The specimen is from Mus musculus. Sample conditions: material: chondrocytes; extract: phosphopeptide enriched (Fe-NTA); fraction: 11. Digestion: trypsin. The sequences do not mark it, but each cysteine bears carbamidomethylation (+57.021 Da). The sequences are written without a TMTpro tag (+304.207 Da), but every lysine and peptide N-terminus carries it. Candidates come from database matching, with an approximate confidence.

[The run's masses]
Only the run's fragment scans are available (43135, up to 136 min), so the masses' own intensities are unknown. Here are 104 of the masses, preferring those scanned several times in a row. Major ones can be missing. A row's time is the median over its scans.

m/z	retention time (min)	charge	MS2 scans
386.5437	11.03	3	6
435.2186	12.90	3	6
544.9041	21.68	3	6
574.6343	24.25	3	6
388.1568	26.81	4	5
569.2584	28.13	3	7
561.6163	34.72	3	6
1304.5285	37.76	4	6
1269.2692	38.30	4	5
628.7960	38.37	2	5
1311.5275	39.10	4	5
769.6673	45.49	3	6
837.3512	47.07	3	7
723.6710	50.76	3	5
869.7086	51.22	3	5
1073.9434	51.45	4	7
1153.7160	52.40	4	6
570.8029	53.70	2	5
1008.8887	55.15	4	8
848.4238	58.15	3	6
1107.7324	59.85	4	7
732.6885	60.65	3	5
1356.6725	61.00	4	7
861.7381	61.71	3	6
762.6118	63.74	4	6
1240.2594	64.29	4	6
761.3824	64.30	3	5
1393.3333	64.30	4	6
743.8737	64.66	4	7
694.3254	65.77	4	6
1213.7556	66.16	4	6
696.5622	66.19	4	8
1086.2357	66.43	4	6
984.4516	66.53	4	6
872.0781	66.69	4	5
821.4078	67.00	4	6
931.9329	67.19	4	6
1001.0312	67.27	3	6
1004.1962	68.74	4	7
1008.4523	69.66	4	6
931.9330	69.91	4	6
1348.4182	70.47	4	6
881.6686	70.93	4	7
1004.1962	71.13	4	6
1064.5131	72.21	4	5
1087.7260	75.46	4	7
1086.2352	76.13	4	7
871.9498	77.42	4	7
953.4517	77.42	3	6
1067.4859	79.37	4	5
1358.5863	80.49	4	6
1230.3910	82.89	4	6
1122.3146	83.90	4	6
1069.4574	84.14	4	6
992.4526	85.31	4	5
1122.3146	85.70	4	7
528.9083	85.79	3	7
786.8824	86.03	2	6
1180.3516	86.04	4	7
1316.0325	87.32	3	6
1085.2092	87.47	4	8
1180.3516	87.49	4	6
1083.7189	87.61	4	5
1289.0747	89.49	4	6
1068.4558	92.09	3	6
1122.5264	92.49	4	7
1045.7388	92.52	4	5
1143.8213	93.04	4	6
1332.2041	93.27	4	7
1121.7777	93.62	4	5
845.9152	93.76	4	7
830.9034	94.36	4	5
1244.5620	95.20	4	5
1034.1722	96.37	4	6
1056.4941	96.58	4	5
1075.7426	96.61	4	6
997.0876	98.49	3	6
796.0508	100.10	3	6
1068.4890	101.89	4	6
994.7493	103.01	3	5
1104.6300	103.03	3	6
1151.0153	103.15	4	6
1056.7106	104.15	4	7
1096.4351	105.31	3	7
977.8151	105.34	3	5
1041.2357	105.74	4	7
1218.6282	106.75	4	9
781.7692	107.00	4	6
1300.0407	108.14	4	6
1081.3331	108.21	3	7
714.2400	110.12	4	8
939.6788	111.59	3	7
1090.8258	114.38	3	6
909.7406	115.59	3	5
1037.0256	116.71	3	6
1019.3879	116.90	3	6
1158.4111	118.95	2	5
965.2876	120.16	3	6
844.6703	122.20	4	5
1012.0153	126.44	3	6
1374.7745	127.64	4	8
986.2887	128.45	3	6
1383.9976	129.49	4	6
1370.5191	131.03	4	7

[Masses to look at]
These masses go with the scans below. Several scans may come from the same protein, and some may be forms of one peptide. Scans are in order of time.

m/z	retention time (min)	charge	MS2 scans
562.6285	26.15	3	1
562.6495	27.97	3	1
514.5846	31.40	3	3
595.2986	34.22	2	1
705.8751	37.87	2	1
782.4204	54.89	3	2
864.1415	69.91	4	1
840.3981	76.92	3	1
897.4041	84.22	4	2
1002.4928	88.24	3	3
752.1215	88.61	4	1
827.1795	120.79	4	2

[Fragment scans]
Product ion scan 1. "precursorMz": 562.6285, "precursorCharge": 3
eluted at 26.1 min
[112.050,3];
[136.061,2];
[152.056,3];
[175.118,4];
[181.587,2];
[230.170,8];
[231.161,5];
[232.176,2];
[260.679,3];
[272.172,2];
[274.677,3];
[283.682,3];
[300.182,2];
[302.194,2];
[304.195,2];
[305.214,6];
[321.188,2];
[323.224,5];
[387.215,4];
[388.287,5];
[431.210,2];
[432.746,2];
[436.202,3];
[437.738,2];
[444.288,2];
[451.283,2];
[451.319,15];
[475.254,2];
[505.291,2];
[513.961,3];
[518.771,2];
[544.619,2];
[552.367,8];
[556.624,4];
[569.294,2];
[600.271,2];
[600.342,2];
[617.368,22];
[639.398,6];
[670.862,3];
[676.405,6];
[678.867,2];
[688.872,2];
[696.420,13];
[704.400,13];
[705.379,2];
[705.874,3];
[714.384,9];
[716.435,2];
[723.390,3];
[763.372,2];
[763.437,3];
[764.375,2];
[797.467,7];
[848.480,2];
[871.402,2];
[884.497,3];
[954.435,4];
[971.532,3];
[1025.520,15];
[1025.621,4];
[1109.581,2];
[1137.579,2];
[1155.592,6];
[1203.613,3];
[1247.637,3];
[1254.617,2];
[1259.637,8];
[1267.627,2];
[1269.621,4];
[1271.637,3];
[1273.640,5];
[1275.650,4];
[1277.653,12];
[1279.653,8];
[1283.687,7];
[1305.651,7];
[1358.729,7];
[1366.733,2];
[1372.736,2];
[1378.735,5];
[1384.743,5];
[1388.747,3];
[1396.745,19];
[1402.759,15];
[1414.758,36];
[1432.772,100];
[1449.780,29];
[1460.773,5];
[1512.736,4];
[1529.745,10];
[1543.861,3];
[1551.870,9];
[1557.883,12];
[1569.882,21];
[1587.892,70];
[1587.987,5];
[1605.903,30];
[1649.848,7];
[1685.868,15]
ID: RSS(ph)SSTGSTK
How sure: medium, 80%
Could also be: RS(ph)SSSTGSTK (very low, 10%); RSSS(ph)STGSTK (very low, 5%)
The doubt is over which residue is modified.
Marked peaks for the leading candidate: [(617.368, "b3-H3PO4"), (451.319, "y1"), (1685.868, "parent"), (696.420, "y4"), (704.400, "b4-H3PO4"), (552.367, "y2"), (797.467, "y5"), (305.214, "intact tag"), (639.398, "y3"), (231.161, "b1++"), (556.624, "parent-H2O+++"), (884.497, "y6"), (436.202, "b5-H2O++"), (971.532, "y7"), (274.677, "b2++"), (518.771, "b8-H3PO4++"), (1137.579, "b9-H3PO4"), (569.294, "b9-H3PO4++"), (871.402, "b5-H2O"), (475.254, "b7-H3PO4++")]

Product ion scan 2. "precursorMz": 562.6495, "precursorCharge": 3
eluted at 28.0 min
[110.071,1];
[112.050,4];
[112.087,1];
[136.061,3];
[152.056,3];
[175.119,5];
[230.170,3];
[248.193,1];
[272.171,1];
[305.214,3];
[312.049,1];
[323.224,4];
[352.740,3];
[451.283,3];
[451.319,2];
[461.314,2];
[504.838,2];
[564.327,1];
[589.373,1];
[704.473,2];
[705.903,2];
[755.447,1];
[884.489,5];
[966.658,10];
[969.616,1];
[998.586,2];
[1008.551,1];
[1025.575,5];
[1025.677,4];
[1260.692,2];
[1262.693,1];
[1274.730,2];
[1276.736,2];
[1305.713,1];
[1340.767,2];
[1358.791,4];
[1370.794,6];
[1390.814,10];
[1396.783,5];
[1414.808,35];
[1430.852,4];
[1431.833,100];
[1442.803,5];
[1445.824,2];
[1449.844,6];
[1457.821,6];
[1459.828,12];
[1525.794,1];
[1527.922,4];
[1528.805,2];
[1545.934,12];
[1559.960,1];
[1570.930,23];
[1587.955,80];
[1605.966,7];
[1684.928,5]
ID: RQPS(ph)EPKR
How sure: fairly high, 90%
Marked peaks: [(175.119, "y1"), (884.489, "b5-H3PO4"), (352.740, "y3++"), (305.214, "intact tag"), (704.473, "y3"), (461.314, "b1"), (589.373, "b2"), (112.087, "immonium R-NH3"), (755.447, "b4-H3PO4"), (564.327, "y7-H3PO4++")]

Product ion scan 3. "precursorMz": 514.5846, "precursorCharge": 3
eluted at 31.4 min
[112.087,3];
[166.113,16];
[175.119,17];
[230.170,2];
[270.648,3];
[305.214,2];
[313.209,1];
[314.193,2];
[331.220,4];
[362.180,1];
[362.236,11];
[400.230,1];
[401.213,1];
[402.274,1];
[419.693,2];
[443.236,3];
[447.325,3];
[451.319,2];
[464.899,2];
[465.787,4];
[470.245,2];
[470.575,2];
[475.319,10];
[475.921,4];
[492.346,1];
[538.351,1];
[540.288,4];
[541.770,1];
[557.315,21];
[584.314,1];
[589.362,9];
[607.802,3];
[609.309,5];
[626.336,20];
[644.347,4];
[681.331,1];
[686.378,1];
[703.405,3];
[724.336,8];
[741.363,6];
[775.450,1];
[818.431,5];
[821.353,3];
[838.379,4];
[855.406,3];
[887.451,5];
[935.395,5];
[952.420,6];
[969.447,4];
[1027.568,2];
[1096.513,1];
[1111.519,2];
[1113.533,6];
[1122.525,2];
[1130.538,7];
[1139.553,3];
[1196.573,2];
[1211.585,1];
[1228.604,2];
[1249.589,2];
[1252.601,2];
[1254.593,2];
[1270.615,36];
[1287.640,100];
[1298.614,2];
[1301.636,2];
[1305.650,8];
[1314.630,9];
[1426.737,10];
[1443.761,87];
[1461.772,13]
ID: GLNNDS(ph)PERR
How sure: high, 99%
Marked peaks: [(557.315, "y4"), (626.336, "y5-H3PO4"), (175.119, "y1"), (166.113, "y2++"), (362.236, "b1"), (475.319, "b2"), (589.362, "b3"), (741.363, "y6-H3PO4"), (818.431, "b5"), (887.451, "b6-H3PO4"), (331.220, "y2"), (969.447, "y8-H3PO4"), (540.288, "y4-NH3"), (855.406, "y7-H3PO4"), (703.405, "b4"), (447.325, "a2"), (270.648, "y4-NH3++"), (443.236, "y3-NH3"), (112.087, "immonium R-NH3"), (314.193, "y2-NH3"), (305.214, "intact tag"), (541.770, "y9-H3PO4++"), (313.209, "y2-H2O"), (686.378, "b4-NH3")]

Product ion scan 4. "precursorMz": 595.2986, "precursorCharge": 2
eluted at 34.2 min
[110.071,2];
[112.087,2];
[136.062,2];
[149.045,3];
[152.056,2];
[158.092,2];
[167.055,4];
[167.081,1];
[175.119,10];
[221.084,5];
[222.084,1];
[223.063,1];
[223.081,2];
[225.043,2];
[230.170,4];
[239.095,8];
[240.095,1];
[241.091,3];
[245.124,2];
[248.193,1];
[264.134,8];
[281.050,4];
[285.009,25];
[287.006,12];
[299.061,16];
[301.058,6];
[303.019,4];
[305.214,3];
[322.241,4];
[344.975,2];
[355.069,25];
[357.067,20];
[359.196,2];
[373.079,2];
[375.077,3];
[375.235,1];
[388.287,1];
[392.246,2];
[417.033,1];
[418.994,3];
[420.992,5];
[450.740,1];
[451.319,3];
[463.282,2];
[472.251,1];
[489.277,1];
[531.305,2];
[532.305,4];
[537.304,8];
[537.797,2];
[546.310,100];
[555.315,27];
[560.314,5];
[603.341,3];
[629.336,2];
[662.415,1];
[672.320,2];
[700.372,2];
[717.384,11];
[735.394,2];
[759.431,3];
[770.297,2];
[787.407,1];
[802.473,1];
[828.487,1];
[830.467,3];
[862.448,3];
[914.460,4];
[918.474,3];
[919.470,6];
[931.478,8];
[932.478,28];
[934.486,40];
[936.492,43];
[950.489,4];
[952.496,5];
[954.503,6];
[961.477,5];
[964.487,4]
ID: SAS(ph)ANISR
How sure: high, 99%
Marked peaks: [(546.310, "parent-H3PO4++"), (717.384, "b5-H3PO4"), (175.119, "y1"), (560.314, "y5"), (532.305, "b3-H3PO4"), (305.214, "intact tag"), (830.467, "b6-H3PO4"), (603.341, "b4-H3PO4"), (245.124, "y2-NH3"), (392.246, "b1"), (463.282, "b2"), (158.092, "y1-NH3"), (112.087, "immonium R-NH3"), (700.372, "y7-H3PO4"), (629.336, "y6-H3PO4"), (375.235, "y3"), (489.277, "y4"), (472.251, "y4-NH3")]

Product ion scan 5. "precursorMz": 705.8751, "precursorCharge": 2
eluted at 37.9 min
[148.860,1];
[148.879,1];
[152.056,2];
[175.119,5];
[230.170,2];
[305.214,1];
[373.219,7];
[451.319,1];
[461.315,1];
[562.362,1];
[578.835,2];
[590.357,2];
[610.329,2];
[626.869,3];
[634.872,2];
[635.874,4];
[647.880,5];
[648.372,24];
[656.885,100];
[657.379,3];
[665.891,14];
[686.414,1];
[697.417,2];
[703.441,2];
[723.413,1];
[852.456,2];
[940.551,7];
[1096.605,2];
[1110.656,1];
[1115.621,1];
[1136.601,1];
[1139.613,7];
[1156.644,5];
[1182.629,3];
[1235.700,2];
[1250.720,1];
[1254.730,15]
ID: REIPAS(ph)PTR
How sure: high, 99%
Marked peaks: [(656.885, "parent-H3PO4++"), (940.551, "b6-H3PO4"), (373.219, "y3"), (175.119, "y1"), (610.329, "y6-H3PO4"), (590.357, "b2"), (852.456, "y8-H3PO4"), (703.441, "b3"), (686.414, "b3-NH3"), (723.413, "y7-H3PO4"), (305.214, "intact tag"), (461.315, "b1"), (562.362, "a2")]

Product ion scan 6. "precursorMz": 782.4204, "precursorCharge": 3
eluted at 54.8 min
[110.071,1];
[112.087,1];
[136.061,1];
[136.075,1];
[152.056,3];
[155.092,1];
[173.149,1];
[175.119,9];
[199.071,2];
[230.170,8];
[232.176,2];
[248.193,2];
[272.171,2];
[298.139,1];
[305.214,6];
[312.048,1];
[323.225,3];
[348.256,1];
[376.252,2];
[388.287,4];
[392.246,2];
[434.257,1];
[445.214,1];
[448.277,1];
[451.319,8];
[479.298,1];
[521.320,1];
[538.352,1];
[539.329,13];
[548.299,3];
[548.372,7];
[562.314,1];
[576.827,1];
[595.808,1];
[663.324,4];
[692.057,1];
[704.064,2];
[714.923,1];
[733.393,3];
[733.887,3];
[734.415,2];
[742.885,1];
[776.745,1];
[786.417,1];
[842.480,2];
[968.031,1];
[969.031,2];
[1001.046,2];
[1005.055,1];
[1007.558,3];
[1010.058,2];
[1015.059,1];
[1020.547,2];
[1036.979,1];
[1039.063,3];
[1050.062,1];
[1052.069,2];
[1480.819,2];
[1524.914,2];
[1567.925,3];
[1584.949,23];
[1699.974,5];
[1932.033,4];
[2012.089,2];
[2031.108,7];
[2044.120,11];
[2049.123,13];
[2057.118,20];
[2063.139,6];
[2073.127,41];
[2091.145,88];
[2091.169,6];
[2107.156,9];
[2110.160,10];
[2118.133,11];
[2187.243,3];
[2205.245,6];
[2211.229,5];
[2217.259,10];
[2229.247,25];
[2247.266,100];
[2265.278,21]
ID: SS(ph)SDKQEVTRPPGLR
How sure: low, 50%
Could also be: SSS(ph)DKQEVTRPPGLR (low, 40%); S(ph)SSDKQEVTRPPGLR (very low, 5%)
The doubt is over which residue is modified.
Marked peaks for the leading candidate: [(1584.949, "y11"), (539.329, "y5"), (175.119, "y1"), (305.214, "intact tag"), (1699.974, "y12"), (663.324, "b4-H3PO4"), (1567.925, "y11-NH3"), (548.299, "b3-H3PO4"), (1007.558, "y9-NH3"), (392.246, "b1"), (448.277, "y8++"), (112.087, "immonium R-NH3"), (776.745, "parent-NH3+++"), (576.827, "y10++")]

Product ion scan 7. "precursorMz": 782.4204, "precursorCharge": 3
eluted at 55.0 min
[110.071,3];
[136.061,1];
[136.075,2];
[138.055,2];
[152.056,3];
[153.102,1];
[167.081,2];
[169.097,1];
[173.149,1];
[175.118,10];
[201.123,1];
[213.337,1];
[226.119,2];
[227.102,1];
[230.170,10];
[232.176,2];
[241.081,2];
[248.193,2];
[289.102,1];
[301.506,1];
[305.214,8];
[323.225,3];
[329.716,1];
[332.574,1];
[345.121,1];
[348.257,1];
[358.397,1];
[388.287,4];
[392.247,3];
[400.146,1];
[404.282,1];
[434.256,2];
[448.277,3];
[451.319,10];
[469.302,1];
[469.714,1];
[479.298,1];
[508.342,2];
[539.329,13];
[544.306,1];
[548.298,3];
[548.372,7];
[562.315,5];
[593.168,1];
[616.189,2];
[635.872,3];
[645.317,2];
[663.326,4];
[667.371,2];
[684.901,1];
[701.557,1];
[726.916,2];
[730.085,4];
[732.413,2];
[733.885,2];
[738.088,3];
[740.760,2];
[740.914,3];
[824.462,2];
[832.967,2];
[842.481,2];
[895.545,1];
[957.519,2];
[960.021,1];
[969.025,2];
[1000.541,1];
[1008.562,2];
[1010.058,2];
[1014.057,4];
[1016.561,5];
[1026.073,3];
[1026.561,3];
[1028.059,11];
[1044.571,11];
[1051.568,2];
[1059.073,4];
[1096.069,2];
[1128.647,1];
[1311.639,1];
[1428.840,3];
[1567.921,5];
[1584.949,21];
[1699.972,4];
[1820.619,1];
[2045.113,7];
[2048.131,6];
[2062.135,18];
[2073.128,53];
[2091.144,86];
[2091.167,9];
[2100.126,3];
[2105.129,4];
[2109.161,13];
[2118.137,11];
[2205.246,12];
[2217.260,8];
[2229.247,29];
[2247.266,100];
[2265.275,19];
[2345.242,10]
ID: SS(ph)SDKQEVTRPPGLR
How sure: low, 45%
Could also be: SSS(ph)DKQEVTRPPGLR (very low, 35%); S(ph)SSDKQEVTRPPGLR (very low, 10%)
The doubt is over which residue is modified.
Marked peaks for the leading candidate: [(1584.949, "y11"), (539.329, "y5"), (175.118, "y1"), (2345.242, "parent"), (305.214, "intact tag"), (1567.921, "y11-NH3"), (1699.972, "y12"), (663.326, "b4-H3PO4"), (548.298, "b3-H3PO4"), (448.277, "y8++"), (392.247, "b1"), (895.545, "y8")]

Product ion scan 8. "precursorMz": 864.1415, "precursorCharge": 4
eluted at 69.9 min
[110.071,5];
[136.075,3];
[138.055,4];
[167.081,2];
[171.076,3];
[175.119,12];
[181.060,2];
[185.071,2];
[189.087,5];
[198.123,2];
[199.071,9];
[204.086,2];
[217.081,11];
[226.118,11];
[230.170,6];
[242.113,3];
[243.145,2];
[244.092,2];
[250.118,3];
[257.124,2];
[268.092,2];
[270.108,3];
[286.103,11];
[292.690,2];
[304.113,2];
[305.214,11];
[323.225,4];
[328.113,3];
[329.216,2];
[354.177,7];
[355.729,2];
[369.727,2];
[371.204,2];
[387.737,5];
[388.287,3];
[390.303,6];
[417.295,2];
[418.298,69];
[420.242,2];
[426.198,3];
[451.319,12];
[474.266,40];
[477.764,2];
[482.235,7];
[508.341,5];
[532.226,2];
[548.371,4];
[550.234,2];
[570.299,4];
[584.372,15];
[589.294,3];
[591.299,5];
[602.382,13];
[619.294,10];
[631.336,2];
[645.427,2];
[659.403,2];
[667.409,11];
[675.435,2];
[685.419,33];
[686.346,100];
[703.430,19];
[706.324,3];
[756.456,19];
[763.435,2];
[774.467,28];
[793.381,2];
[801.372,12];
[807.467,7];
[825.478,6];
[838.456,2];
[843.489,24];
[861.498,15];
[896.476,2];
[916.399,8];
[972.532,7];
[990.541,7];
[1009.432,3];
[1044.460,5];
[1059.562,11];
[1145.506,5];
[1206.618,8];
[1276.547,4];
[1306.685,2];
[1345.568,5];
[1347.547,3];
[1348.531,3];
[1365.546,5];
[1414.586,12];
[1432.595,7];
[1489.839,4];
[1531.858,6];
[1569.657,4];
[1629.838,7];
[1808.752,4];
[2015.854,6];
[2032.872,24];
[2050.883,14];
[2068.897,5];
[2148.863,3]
ID: LPSTASESEVPQQQHSS(ph)MTQDDPDGLER
How sure: fairly high, 90%
Could also be: LPSTASESEVPQQQHS(ph)SMTQDDPDGLER (very low, 10%)
The doubt is over which residue is modified.
Marked peaks for the leading candidate: [(686.346, "y6"), (418.298, "b1"), (474.266, "y4"), (685.419, "b4-H2O"), (774.467, "b5"), (843.489, "b6-H2O"), (703.430, "b4"), (756.456, "b5-H2O"), (584.372, "b3-H2O"), (861.498, "b6"), (2050.883, "y18-H3PO4"), (602.382, "b3"), (175.119, "y1"), (801.372, "y7"), (286.103, "internal-SES-H2O"), (226.118, "internal-PQ"), (1059.562, "b8-H2O"), (305.214, "intact tag"), (217.081, "internal-SE"), (619.294, "internal-PQQQH"), (199.071, "internal-SE-H2O"), (916.399, "y8"), (1206.618, "b9"), (972.532, "b7-H2O"), (990.541, "b7"), (482.235, "internal-PQQQ"), (1432.595, "y13-H3PO4"), (354.177, "internal-PQQ"), (390.303, "a1"), (110.071, "immonium H"), (1345.568, "y12-H3PO4"), (1044.460, "y9"), (189.087, "internal-ST"), (1145.506, "y10"), (1569.657, "y14-H3PO4"), (1276.547, "y11"), (2148.863, "y18"), (270.108, "internal-PDG"), (706.324, "internal-PQQQHS"), (328.113, "internal-DDP"), (589.294, "y5"), (171.076, "internal-ST-H2O"), (304.113, "internal-SES"), (257.124, "internal-QQ"), (198.123, "internal-PQ-CO"), (244.092, "internal-QD"), (675.435, "a4")]

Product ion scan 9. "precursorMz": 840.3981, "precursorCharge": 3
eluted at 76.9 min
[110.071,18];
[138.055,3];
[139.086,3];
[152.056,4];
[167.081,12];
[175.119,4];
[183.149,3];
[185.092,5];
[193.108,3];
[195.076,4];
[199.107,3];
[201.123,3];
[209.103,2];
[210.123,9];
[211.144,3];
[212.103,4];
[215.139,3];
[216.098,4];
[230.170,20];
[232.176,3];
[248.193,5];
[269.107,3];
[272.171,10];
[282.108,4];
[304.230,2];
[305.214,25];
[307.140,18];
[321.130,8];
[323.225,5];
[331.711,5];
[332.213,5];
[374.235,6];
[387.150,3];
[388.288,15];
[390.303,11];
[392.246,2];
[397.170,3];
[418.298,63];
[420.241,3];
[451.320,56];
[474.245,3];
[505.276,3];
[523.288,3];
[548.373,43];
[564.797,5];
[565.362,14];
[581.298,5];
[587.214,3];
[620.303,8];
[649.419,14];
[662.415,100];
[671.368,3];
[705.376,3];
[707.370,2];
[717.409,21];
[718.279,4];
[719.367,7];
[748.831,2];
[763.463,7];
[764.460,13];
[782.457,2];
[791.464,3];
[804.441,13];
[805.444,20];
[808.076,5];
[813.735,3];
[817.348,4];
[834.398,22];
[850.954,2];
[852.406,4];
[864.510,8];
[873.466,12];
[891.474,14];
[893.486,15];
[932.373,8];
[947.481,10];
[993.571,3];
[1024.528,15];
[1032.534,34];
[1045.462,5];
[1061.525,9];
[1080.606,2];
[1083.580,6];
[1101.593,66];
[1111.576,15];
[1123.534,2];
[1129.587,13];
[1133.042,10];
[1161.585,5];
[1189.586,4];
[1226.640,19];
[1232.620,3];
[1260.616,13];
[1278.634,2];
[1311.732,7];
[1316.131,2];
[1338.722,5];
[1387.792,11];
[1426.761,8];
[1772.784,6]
ID: S(ph)MDVDLNQAHMEDTPK
How sure: high, 99%
Marked peaks: [(451.320, "y1"), (548.373, "y2"), (305.214, "intact tag"), (834.398, "parent-H2O+++"), (110.071, "immonium H"), (893.486, "y5"), (1024.528, "y6"), (649.419, "y3"), (1260.616, "b9-H3PO4"), (947.481, "b6-H3PO4"), (1061.525, "b7-H3PO4"), (932.373, "b5"), (620.303, "b3-H3PO4"), (719.367, "b4-H3PO4"), (1772.784, "b13-H3PO4"), (1045.462, "b6"), (1161.585, "y7"), (581.298, "y7++"), (718.279, "b3"), (1189.586, "b8-H3PO4"), (817.348, "b4"), (1232.620, "y8"), (505.276, "b2-H3PO4")]

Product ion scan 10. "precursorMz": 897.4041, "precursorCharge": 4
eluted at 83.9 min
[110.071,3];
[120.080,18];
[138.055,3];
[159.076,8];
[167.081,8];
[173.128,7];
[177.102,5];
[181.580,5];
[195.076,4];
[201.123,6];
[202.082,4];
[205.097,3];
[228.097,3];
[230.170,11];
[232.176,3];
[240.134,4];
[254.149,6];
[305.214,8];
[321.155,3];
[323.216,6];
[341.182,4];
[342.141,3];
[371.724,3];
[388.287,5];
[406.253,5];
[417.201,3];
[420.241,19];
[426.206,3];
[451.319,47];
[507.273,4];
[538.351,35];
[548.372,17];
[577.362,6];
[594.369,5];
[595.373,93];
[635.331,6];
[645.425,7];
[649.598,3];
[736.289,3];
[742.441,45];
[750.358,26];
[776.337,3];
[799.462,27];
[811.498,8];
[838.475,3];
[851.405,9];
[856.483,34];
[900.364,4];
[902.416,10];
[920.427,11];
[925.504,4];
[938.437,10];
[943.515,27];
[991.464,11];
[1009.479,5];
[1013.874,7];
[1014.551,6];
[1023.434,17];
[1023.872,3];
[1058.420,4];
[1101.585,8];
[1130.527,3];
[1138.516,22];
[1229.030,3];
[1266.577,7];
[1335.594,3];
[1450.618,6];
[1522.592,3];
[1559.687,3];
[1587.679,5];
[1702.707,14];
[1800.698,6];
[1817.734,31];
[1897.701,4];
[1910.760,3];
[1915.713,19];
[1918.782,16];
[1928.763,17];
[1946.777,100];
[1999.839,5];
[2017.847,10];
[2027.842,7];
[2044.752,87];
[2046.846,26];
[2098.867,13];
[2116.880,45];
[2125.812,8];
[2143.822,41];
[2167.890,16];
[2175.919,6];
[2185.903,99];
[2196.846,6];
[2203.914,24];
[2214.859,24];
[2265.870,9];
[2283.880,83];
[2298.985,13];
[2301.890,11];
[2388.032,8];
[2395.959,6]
ID: DSQDTSAEQS(ph)DHDDEVASLASASGGFGSK
How sure: high, 99%
Marked peaks: [(1946.777, "b15-H3PO4"), (595.373, "y3"), (2044.752, "b15"), (2283.880, "b18-H2O"), (451.319, "y1"), (2116.880, "b17-H3PO4"), (742.441, "y4"), (2143.822, "b16"), (538.351, "y2"), (856.483, "y6"), (1817.734, "b14-H3PO4"), (943.515, "y7"), (799.462, "y5"), (750.358, "b4"), (2203.914, "b18-H3PO4"), (2214.859, "b17"), (1138.516, "b8"), (420.241, "b1"), (1915.713, "b14"), (120.080, "immonium F"), (1023.434, "b16-H3PO4++"), (1702.707, "b13-H3PO4"), (920.427, "b6-H2O"), (2301.890, "b18"), (991.464, "b7-H2O"), (938.437, "b6"), (851.405, "b5"), (2125.812, "b16-H2O"), (305.214, "intact tag"), (2388.032, "b20-H3PO4"), (159.076, "internal-SA"), (1101.585, "y9"), (1266.577, "b9"), (1013.874, "b15-H2O++"), (173.128, "internal-SL-CO"), (201.123, "internal-SL"), (1800.698, "b13"), (635.331, "b3"), (577.362, "y3-H2O"), (1450.618, "b11-H3PO4"), (2196.846, "b17-H2O"), (1014.551, "y8"), (1587.679, "b12-H3PO4"), (1009.479, "b7"), (177.102, "internal-GF-CO"), (1897.701, "b14-H2O"), (925.504, "y7-H2O"), (202.082, "internal-SGG"), (507.273, "b2"), (205.097, "internal-GF"), (1335.594, "b10-H3PO4"), (371.724, "y4++"), (838.475, "y6-H2O"), (110.071, "immonium H")]

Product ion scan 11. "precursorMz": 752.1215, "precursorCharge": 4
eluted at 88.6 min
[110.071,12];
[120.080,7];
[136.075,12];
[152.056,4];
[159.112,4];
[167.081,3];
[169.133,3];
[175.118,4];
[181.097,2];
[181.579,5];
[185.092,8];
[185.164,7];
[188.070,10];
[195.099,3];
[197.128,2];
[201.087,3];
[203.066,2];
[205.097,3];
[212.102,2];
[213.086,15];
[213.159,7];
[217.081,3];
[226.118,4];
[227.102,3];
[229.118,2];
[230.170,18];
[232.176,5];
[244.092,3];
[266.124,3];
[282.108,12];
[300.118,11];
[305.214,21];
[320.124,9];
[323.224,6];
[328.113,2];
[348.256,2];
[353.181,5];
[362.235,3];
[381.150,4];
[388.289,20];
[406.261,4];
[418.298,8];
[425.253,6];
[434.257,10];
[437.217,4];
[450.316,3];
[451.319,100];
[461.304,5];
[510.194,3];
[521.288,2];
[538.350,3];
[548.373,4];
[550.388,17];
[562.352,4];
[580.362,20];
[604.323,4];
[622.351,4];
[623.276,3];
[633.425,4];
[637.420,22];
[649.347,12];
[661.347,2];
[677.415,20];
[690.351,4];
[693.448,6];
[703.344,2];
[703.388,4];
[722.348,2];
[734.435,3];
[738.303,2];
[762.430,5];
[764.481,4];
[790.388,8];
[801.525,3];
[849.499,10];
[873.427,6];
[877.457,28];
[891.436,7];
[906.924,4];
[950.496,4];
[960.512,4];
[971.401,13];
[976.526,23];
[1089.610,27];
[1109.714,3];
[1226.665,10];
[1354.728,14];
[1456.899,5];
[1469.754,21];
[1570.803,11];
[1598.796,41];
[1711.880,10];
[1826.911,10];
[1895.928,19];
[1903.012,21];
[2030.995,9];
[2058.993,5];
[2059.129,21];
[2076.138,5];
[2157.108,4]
ID: ESQIDVLHQDELDS(ph)YPDSVK
How sure: fairly high, 90%
Could also be: ESQIDVLHQDELDSY(ph)PDSVK (very low, 5%)
The doubt is over which residue is modified.
Marked peaks for the leading candidate: [(451.319, "y1"), (1598.796, "b11"), (877.457, "b5"), (1089.610, "b7"), (976.526, "b6"), (637.420, "y3"), (305.214, "intact tag"), (1469.754, "b10"), (1895.928, "b14-H3PO4"), (550.388, "y2"), (213.086, "internal-PD"), (1354.728, "b9"), (649.347, "b3"), (110.071, "immonium H"), (136.075, "immonium Y"), (282.108, "internal-PDS-H2O"), (1570.803, "a11"), (300.118, "internal-PDS"), (434.257, "b1"), (1826.911, "b13"), (849.499, "y5"), (1711.880, "b12"), (1226.665, "b8"), (185.092, "internal-PD-CO"), (213.159, "internal-VL"), (185.164, "internal-VL-CO"), (425.253, "y5++"), (2058.993, "b15-H3PO4"), (762.430, "b4"), (381.150, "internal-HQD"), (406.261, "a1"), (266.124, "internal-HQ"), (510.194, "internal-HQDE"), (734.435, "y4-H2O"), (244.092, "internal-QD"), (229.118, "internal-ID"), (521.288, "b2"), (203.066, "internal-DS")]

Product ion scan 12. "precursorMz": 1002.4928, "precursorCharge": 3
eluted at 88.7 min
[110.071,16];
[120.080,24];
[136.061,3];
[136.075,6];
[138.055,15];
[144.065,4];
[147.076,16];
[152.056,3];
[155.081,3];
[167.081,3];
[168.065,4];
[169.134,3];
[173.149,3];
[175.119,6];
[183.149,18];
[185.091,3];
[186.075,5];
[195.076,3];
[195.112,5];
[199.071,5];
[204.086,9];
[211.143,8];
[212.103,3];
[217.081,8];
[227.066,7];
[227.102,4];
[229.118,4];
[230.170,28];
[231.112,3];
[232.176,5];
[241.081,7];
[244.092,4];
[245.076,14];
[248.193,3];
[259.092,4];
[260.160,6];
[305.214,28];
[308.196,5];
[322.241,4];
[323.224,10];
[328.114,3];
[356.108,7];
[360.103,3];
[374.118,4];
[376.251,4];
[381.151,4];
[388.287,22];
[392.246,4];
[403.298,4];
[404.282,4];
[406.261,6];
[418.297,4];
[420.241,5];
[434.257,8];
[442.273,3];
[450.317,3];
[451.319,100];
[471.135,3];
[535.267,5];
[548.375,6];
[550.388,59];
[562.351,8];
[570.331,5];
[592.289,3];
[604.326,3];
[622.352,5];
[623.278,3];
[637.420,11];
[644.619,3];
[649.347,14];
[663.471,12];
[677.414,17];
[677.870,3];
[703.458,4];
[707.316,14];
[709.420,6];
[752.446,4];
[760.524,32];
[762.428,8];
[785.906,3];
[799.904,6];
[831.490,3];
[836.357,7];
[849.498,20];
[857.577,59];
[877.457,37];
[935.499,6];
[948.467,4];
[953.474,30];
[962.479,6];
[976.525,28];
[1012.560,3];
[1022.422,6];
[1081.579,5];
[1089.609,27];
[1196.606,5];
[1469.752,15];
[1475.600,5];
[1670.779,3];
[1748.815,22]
The same neutral mass as scan 11, in a different charge state and at about the same time. Shared peaks include scan 11's b5, b6, b7, b10, y1, y2, y3 and y5.
ID: ESQIDVLHQDELDS(ph)YPDSVK
How sure: high, 99%
Marked peaks: [(451.319, "y1"), (550.388, "y2"), (877.457, "b5"), (305.214, "intact tag"), (976.525, "b6"), (1089.609, "b7"), (849.498, "y5"), (110.071, "immonium H"), (1469.752, "b10"), (649.347, "b3"), (637.420, "y3"), (434.257, "b1"), (762.428, "b4"), (406.261, "a1"), (799.904, "b11++"), (136.075, "immonium Y"), (1081.579, "y7-H3PO4"), (1196.606, "y8-H3PO4"), (752.446, "y4"), (381.151, "internal-HQD"), (948.467, "b14-H3PO4++"), (677.870, "b9++"), (1012.560, "y6"), (831.490, "y5-H2O")]

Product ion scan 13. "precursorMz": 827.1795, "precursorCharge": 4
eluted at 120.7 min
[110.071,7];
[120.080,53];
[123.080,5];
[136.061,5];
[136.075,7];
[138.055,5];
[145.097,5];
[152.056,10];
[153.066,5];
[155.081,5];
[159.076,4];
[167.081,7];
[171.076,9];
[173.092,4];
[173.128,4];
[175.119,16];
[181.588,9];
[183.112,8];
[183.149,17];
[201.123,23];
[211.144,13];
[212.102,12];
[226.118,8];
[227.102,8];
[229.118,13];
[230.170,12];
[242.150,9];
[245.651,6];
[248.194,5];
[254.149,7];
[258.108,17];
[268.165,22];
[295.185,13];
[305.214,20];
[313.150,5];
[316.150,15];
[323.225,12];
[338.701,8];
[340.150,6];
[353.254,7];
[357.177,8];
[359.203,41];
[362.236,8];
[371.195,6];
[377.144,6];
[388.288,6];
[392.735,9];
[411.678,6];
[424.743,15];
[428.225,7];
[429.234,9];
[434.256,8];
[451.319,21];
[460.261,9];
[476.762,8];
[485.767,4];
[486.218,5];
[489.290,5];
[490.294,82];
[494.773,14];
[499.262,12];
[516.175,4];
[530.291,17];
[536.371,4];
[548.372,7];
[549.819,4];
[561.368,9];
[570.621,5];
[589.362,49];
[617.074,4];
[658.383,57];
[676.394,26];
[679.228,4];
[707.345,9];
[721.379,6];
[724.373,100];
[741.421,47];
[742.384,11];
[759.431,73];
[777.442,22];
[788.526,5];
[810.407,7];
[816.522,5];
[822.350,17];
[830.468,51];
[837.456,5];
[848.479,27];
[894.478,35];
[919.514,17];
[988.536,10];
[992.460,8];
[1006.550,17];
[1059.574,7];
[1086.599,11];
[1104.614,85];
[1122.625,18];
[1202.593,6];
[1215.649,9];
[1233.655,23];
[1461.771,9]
ID: GQVSTAASALSLDLQEVEPLGLPQAS(ph)PSR
How sure: high, 99%
Marked peaks: [(724.373, "y7-H3PO4"), (1104.614, "y11-H3PO4"), (490.294, "b2"), (759.431, "b5-H2O"), (658.383, "b4-H2O"), (830.468, "b6-H2O"), (589.362, "b3"), (359.203, "y3"), (894.478, "y9-H3PO4"), (848.479, "b6"), (676.394, "b4"), (1233.655, "y12-H3PO4"), (201.123, "internal-LS"), (777.442, "b5"), (268.165, "internal-PLG"), (305.214, "intact tag"), (258.108, "internal-QE"), (183.149, "internal-PL-CO"), (1006.550, "b8"), (919.514, "b7"), (822.350, "y7"), (175.119, "y1"), (316.150, "internal-SLD"), (211.144, "internal-PL"), (229.118, "internal-LD"), (499.262, "y5-H3PO4"), (988.536, "b8-H2O"), (1461.771, "y14-H3PO4"), (242.150, "internal-LQ"), (707.345, "y13-NH3++"), (561.368, "a3"), (429.234, "internal-LSLD"), (183.112, "internal-LS-H2O"), (362.236, "b1"), (357.177, "internal-DLQ"), (992.460, "y9"), (227.102, "internal-EP"), (226.118, "internal-PQ"), (1059.574, "b9-H2O"), (428.225, "y4-H3PO4"), (411.678, "y7++"), (1202.593, "y11"), (371.195, "internal-LQE"), (486.218, "internal-DLQE"), (145.097, "internal-TA-CO"), (837.456, "y8-H3PO4"), (155.081, "internal-TA-H2O"), (173.092, "internal-TA"), (173.128, "internal-LS-CO"), (159.076, "internal-AS")]

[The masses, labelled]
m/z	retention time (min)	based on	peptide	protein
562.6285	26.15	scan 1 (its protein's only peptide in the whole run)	RSS(ph)SSTGSTK (site uncertain)	Espin (Q9QY28) (rests on one peptide)
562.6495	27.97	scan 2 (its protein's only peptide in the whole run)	RQPS(ph)EPKR	Rab22a (rests on one peptide)
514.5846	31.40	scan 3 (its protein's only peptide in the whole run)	GLNNDS(ph)PERR	Srgap1 (rests on one peptide)
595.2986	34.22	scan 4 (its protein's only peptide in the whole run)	SAS(ph)ANISR	Kcnq5 (rests on one peptide)
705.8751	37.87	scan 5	REIPAS(ph)PTR	Melk
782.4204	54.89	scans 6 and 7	SS(ph)SDKQEVTRPPGLR (site uncertain)	Fam83g
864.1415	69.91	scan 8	LPSTASESEVPQQQHSS(ph)MTQDDPDGLER (site uncertain)	Fam83g
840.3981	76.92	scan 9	S(ph)MDVDLNQAHMEDTPK	Melk
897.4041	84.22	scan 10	DSQDTSAEQS(ph)DHDDEVASLASASGGFGSK	Edc4
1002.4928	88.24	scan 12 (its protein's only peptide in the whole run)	ESQIDVLHQDELDS(ph)YPDSVK	Nectin3 (rests on one peptide)
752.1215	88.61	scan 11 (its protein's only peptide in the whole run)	ESQIDVLHQDELDS(ph)YPDSVK (site uncertain)	Nectin3 (rests on one peptide)
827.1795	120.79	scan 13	GQVSTAASALSLDLQEVEPLGLPQAS(ph)PSR	Edc4

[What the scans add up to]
- Scans 5 and 9: 2 peptides of Maternal embryonic leucine zipper kinase (Melk, Q61846). These scans cover residues 447-455 and 497-512 of its 643 residues.
- Scans 6, 7 and 8: 2 peptides of Protein FAM83G (Fam83g, Q5SWY7). These scans cover residues 363-377 and 543-570 of its 812 residues.
- Scans 10 and 13: 2 peptides of Enhancer of mRNA-decapping protein 4 (Edc4, Q3UJB9). These scans cover residues 702-730 and 875-903 of its 1406 residues.